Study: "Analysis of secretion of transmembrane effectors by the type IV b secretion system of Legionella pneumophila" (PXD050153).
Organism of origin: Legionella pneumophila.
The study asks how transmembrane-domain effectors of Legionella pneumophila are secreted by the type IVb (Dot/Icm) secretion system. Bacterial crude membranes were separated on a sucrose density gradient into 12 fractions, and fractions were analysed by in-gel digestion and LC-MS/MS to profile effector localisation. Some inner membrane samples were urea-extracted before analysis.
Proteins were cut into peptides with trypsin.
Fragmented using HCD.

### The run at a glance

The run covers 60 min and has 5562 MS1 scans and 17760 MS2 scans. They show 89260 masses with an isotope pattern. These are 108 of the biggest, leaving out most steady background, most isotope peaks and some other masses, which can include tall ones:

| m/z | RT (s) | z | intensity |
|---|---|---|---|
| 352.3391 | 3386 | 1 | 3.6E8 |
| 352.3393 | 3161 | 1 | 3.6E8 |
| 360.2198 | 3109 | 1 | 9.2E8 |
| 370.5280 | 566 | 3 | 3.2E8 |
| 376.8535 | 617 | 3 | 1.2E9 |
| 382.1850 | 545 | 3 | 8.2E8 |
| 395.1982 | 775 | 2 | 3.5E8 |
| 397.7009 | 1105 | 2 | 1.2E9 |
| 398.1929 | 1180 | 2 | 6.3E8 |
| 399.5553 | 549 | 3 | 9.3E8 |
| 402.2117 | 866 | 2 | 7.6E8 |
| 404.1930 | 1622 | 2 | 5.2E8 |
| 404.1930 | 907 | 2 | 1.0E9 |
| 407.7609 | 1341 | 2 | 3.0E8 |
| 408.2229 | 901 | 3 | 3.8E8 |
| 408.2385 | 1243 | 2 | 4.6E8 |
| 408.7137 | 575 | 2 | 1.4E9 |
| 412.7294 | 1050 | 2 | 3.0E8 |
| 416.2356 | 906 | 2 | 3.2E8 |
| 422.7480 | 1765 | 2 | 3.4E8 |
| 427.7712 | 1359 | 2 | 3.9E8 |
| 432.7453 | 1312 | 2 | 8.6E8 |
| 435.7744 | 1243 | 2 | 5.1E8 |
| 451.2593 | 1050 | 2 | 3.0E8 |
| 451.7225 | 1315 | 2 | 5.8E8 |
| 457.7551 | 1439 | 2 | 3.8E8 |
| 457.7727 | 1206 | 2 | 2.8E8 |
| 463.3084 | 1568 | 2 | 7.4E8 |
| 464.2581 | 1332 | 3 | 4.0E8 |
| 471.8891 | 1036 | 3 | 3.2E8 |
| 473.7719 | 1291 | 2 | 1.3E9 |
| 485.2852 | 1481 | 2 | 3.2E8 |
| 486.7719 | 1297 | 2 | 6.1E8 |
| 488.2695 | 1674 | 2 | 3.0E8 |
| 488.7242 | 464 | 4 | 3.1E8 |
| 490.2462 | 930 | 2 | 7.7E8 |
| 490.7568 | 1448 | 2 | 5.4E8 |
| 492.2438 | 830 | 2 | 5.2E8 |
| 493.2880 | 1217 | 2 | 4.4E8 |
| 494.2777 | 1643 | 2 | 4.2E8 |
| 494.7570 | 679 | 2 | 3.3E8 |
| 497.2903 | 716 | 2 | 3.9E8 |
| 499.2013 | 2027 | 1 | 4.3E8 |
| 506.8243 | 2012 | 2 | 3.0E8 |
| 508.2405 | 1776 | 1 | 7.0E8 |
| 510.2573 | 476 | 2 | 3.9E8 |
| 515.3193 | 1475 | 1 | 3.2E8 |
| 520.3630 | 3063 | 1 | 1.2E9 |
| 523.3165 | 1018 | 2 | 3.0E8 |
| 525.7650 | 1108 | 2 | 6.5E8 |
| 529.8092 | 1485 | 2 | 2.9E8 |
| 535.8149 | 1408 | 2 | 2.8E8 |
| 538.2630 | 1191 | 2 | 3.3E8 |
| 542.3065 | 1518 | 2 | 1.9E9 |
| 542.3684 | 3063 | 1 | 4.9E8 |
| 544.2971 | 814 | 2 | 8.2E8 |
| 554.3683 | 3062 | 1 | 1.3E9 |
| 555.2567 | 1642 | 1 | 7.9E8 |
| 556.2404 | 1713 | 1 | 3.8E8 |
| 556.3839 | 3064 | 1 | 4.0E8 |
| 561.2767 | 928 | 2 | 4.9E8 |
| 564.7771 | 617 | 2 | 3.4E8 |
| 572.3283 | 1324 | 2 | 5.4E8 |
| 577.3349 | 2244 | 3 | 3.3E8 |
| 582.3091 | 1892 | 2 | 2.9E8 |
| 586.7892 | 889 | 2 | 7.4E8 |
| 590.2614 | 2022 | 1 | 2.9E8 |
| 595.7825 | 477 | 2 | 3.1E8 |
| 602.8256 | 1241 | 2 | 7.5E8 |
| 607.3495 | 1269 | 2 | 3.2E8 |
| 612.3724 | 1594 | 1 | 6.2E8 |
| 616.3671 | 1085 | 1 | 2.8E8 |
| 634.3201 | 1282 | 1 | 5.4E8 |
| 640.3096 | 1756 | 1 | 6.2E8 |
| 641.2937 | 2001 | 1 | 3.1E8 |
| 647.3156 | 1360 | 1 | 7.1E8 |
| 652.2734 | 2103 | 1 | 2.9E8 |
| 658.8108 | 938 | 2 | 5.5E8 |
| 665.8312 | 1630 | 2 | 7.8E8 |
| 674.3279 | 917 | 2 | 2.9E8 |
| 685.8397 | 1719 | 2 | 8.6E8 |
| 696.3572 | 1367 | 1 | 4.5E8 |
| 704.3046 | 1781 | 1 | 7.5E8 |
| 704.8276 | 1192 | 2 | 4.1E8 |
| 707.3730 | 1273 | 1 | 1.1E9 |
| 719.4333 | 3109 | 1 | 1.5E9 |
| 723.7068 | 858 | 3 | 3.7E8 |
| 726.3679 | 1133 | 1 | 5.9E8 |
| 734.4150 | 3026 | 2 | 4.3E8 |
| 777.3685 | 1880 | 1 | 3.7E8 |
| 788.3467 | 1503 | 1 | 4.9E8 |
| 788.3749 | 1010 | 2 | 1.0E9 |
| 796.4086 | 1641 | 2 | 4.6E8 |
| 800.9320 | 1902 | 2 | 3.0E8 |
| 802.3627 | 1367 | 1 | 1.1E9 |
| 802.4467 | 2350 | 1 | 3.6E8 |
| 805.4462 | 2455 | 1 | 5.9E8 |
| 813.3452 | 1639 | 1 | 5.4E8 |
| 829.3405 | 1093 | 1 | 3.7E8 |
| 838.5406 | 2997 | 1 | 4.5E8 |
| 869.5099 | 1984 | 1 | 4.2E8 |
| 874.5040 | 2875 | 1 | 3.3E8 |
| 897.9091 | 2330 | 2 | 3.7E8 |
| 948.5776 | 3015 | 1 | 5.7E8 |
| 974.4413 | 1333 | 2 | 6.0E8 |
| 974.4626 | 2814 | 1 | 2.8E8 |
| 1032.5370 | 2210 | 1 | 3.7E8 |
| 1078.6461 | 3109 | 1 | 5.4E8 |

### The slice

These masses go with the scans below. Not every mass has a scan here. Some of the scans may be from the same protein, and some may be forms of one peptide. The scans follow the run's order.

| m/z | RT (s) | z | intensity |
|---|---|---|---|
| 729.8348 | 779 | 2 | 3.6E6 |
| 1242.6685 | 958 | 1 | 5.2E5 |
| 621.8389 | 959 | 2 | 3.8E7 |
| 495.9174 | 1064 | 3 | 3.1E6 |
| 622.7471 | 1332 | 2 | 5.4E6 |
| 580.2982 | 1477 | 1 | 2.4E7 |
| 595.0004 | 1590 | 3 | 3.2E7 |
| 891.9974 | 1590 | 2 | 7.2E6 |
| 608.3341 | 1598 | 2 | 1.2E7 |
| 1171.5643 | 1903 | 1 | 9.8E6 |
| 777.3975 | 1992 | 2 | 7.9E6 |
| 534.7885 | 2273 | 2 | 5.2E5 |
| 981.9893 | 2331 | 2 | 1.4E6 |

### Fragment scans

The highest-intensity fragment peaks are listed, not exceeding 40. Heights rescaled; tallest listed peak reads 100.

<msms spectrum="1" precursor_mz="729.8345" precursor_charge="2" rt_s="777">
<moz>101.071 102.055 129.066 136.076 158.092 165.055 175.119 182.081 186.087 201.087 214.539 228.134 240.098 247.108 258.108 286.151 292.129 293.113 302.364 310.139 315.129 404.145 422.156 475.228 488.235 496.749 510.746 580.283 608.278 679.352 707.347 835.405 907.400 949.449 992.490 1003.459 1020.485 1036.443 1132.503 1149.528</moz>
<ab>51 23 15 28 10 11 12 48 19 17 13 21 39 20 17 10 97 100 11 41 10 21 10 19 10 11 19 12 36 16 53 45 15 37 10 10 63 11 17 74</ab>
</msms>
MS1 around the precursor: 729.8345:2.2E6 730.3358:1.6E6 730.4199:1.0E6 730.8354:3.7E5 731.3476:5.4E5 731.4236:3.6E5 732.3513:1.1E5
Fragment matches:
y1 +Y	182.08
y2 +Q	310.14
b2 +IN	228.13
b5 +QDH	608.28
b6 +V	707.35
b7 +Q	835.41
b8 +N	949.45
b8^2	475.23
b9 +A	1020.49
b9^2	510.75
b10 +E	1149.53
y2-H2O	292.13
y2-NH3	293.11
y3-NH3	422.16
b9-NH3	1003.46
b10-NH3	1132.50
a5	580.28
a6	679.35
a9	992.49
internal-NA-CO	158.09
internal-NA	186.09
internal-AE	201.09
internal-EQ-H2O	240.10
internal-EQ	258.11
internal-NAE	315.13
Q immonium	101.07
E immonium	102.06
Y immonium	136.08
Proposed peptide: INQDHVQNAEQY
Assignment confidence: firm
Close rivals: none close

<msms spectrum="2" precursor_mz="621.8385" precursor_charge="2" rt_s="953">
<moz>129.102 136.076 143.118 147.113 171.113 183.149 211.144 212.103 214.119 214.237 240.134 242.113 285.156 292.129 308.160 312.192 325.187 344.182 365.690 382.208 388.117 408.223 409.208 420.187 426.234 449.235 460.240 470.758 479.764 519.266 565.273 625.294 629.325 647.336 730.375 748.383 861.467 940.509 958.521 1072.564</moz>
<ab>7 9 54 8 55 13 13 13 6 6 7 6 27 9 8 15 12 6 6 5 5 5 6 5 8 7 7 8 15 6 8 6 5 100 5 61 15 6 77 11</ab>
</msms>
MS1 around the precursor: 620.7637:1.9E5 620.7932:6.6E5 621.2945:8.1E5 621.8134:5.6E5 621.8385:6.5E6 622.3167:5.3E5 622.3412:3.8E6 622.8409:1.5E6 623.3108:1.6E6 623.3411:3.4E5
Fragment matches:
y1 +K	147.11
y4 +SQS	449.24
y6 +PT	647.34
y7 +T	748.38
y8 +L	861.47
y9 +P	958.52
y9^2	479.76
y10 +N	1072.56
b2 +AV	171.11
b3 +N	285.16
b4 +P	382.21
y1-H2O	129.10
y6-H2O	629.33
y7-H2O	730.38
y7-H2O^2	365.69
y9-H2O	940.51
y9-H2O^2	470.76
a2	143.12
internal-PL-CO	183.15
internal-PL	211.14
internal-NP	212.10
internal-VN	214.12
internal-PLT	312.19
internal-NPL	325.19
internal-NPLT	426.23
Proposed peptide: AVNPLTPTSQSK
Assignment confidence: firm
Close rivals: none close

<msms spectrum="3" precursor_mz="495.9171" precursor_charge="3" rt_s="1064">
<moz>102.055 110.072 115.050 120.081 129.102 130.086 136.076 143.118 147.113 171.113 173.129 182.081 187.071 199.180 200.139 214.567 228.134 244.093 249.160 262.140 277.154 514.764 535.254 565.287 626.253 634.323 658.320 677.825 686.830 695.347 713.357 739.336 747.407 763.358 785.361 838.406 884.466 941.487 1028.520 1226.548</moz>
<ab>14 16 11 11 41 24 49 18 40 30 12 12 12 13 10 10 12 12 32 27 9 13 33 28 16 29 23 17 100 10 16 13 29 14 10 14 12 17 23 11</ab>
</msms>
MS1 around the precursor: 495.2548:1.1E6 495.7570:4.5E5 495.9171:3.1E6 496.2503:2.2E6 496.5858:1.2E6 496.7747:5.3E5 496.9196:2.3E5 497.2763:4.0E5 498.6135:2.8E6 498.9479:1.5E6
Fragment matches:
y1 +K	147.11
y2 +D	262.14
y4 +C[+57.0215]L	535.25
y5 +V	634.32
y6 +I	747.41
y7 +H	884.47
y8 +G	941.49
y9 +S	1028.52
y9^2	514.76
y10^2 +T	565.29
y12^2 +GE	658.32
y13^2 +G	686.83
b2 +IG	171.11
b3 +G	228.13
b8	739.34
y1-H2O	129.10
y1-NH3	130.09
y13-H2O^2	677.83
a2	143.12
a3	200.14
internal-GG	115.05
internal-GE	187.07
internal-GGE	244.09
E immonium	102.06
H immonium	110.07
Proposed peptide: IGGETSGHIVC[+57.0215]LDK
Assignment confidence: firm
Close rivals: none close

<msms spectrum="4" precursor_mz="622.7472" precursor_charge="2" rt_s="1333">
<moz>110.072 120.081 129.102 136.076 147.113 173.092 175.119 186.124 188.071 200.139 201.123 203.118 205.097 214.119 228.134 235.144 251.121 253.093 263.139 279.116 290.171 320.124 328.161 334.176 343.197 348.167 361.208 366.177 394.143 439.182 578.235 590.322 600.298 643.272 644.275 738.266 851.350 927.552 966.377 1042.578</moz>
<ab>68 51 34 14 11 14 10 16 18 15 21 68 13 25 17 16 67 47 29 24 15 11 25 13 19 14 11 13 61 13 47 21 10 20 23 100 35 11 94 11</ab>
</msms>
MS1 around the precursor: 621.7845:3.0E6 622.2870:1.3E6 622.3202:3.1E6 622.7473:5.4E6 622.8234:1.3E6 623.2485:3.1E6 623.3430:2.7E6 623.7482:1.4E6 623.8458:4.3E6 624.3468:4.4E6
Fragment matches:
y1 +R	175.12
y5	578.24
y6 +C[+57.0215]	738.27
y7 +I	851.35
y8 +D	966.38
b2 +FM	279.12
b3 +D	394.14
a2	251.12
F immonium	120.08
Proposed peptide: FMDIC[+57.0215]GGC[+57.0215]ER
Assignment confidence: firm
Close rivals: none close

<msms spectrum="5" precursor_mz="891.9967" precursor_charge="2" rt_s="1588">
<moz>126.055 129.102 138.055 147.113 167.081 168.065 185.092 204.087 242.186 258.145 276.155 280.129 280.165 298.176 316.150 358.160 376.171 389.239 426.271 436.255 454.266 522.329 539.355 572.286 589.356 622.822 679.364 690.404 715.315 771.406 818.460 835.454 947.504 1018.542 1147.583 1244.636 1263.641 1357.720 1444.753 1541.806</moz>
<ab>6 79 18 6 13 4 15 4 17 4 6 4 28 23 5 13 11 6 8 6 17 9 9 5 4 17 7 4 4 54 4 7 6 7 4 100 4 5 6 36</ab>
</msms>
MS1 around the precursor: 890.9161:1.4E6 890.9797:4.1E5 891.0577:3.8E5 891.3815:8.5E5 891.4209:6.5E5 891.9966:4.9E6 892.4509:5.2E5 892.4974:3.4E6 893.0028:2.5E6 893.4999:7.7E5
Fragment matches:
y1 +K	147.11
y2 +E	276.16
y3 +L	389.24
y13	1444.75
y14 +P	1541.81
y14^2	771.41
b2 +KL	242.19
b4 +PD	454.27
y1-H2O	129.10
y2-H2O	258.15
b4-H2O	436.26
a4	426.27
internal-SVE	316.15
Proposed peptide: KLPDSVELAIEAQLEK
Assignment confidence: good
Close rivals: none close

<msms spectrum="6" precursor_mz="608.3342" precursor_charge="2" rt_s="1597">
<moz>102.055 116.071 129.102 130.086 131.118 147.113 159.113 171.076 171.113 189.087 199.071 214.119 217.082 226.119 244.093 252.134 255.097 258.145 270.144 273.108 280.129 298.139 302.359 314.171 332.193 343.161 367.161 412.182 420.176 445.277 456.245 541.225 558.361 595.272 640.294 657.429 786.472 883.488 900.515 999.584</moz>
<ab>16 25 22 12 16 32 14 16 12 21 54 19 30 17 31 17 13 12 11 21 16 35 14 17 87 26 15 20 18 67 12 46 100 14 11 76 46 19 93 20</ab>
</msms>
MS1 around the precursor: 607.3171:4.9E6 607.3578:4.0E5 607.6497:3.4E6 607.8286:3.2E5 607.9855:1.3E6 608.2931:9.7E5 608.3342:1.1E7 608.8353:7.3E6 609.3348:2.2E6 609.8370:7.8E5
Fragment matches:
y1 +K	147.11
y3 +GQ	332.19
y4 +L	445.28
y5 +L	558.36
y6 +V	657.43
y7 +E	786.47
y8 +N	900.52
y9 +V	999.58
b2 +ES	217.08
y1-H2O	129.10
y1-NH3	130.09
y2-NH3	258.15
y8-NH3	883.49
b2-H2O	199.07
b3-H2O	298.14
b4-H2O	412.18
b5-H2O	541.23
b6-H2O	640.29
a1	102.06
a2	189.09
internal-LG	171.11
internal-VN	214.12
internal-NE	244.09
internal-VNE	343.16
internal-NEVL	456.25
Proposed peptide: ESVNEVLLGQK
Assignment confidence: firm
Close rivals: none close

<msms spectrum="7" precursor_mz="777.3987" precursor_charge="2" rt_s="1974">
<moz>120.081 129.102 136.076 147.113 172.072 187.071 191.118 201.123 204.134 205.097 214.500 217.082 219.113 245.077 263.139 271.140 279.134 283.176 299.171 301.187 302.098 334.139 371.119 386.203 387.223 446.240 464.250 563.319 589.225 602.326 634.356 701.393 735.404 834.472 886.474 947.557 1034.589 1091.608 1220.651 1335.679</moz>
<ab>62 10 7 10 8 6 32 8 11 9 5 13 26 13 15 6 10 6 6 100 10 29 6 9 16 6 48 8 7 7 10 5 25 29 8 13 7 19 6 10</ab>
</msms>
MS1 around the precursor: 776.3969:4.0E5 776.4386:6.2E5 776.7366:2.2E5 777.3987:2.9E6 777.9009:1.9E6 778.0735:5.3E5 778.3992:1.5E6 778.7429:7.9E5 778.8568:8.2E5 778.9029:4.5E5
Fragment matches:
y1 +K	147.11
y2 +G	204.13
y3 +P	301.19
y4 +Y	464.25
y5 +V	563.32
y6 +A	634.36
y7 +T	735.40
y8 +V	834.47
y9 +I	947.56
y10 +S	1034.59
y11 +G	1091.61
y12 +E	1220.65
y13 +D	1335.68
b2 +FA	219.11
b3 +D	334.14
y1-H2O	129.10
y3-H2O	283.18
y4-H2O	446.24
b6-H2O	589.23
a2	191.12
internal-AD	187.07
internal-SI	201.12
internal-DE-CO	217.08
internal-DE	245.08
internal-VY	263.14
internal-DEG	302.10
F immonium	120.08
Y immonium	136.08
Proposed peptide: FADEGSIVTAVYPGK
Assignment confidence: firm
Close rivals: none close

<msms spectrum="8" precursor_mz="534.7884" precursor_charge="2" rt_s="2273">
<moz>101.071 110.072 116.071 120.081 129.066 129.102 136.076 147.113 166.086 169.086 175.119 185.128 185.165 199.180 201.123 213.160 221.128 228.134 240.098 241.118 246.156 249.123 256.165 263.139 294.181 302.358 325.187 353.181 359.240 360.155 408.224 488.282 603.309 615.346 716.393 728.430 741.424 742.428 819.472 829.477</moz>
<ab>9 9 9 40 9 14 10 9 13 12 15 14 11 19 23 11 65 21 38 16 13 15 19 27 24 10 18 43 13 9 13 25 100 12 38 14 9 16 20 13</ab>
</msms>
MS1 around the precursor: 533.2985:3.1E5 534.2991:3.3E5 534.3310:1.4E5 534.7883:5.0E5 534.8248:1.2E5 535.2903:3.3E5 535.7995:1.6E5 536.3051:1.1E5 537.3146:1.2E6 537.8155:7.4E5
Fragment matches:
y1 +R	175.12
y2 +A	246.16
y3 +I	359.24
y4 +E	488.28
y5 +D	603.31
y6 +I	716.39
y7 +L	829.48
b2 +[-17.0265]-QQ	240.10
b3 +L	353.18
a3	325.19
Q immonium	101.07
Proposed peptide: [-17.0265]-QQLIDEIAR
Assignment confidence: firm
Close rivals: none close

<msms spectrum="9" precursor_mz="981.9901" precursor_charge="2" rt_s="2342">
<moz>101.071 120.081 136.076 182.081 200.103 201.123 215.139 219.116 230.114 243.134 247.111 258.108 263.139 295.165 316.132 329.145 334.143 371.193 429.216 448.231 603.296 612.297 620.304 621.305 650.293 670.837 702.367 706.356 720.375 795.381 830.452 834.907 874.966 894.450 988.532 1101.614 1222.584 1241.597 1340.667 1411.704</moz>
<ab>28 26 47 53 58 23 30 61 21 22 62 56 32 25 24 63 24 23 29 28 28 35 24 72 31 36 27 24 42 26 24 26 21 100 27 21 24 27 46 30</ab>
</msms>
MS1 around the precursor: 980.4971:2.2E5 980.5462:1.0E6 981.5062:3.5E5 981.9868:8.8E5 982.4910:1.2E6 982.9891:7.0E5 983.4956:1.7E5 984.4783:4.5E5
Fragment matches:
y1 +Y	182.08
y2 +L	295.17
b2 +M[+15.9949]V	247.11
b3 +S	334.14
b7	795.38
b8 +V	894.45
b11 +PSY	1241.60
b11^2	621.31
b12 +V	1340.67
b12^2	670.84
b13 +A	1411.70
b13^2	706.36
b15^2 +QE	834.91
b3-H2O	316.13
b4-H2O	429.22
b8-CH4SO	830.45
b11-H2O^2	612.30
a2	219.12
internal-AQ	200.10
internal-SL	201.12
internal-EL-CO	215.14
internal-QE-CO	230.11
internal-EL	243.13
internal-QE	258.11
internal-YV	263.14
internal-AQE	329.15
internal-QEL	371.19
internal-PNHV	448.23
Q immonium	101.07
Y immonium	136.08
Proposed peptide: M[+15.9949]VSLPNHVPSYVAQELY
Assignment confidence: firm
Close rivals: none close

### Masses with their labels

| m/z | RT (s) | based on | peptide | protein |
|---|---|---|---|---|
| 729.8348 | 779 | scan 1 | INQDHVQNAEQY | Zinc metalloprotease HtpX (A0A378K9Y1) |
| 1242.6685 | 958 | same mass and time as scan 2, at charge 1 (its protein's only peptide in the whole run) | AVNPLTPTSQSK | YqaE/Pmp3 family membrane protein (A0AAN5PKW7) (rests on one peptide) |
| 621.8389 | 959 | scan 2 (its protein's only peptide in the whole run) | AVNPLTPTSQSK | YqaE/Pmp3 family membrane protein (A0AAN5PKW7) (rests on one peptide) |
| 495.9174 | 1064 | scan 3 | IGGETSGHIVC[+57.0215]LDK | glmM |
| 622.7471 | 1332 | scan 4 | FMDIC[+57.0215]GGC[+57.0215]ER | Bestrophin, RFP-TM, chloride channel (A0AAN5T1N3) |
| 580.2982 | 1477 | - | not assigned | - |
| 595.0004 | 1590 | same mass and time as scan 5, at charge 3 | KLPDSVELAIEAQLEK | glmM |
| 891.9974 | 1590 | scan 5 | KLPDSVELAIEAQLEK | glmM |
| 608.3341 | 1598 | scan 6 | ESVNEVLLGQK | Bestrophin, RFP-TM, chloride channel (A0AAN5T1N3) |
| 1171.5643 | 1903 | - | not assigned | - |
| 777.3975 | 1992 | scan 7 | FADEGSIVTAVYPGK | Peptidoglycan DD-metalloendopeptidase family protein (A0AAN5T0S3) |
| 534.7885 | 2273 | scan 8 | [-17.0265]-QQLIDEIAR | Peptidoglycan DD-metalloendopeptidase family protein (A0AAN5T0S3) |
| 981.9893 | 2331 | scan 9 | M[+15.9949]VSLPNHVPSYVAQELY | Bestrophin, RFP-TM, chloride channel (A0AAN5T1N3) |

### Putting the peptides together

- Scans 3 and 5: 2 peptides of Phosphoglucosamine mutase (glmM, Q5ZRT4). These scans cover residues 120-135 and 322-335 of its 455 residues.
- Scans 4, 6 and 9: 3 peptides of Bestrophin, RFP-TM, chloride channel (JBJ86_13445, A0AAN5T1N3). These scans cover residues 138-154, 179-188 and 268-278 of its 286 residues.
- Scans 7 and 8: 2 peptides of Peptidoglycan DD-metalloendopeptidase family protein (JBJ86_08445, A0AAN5T0S3). These scans cover residues 174-182 and 297-311 of its 389 residues.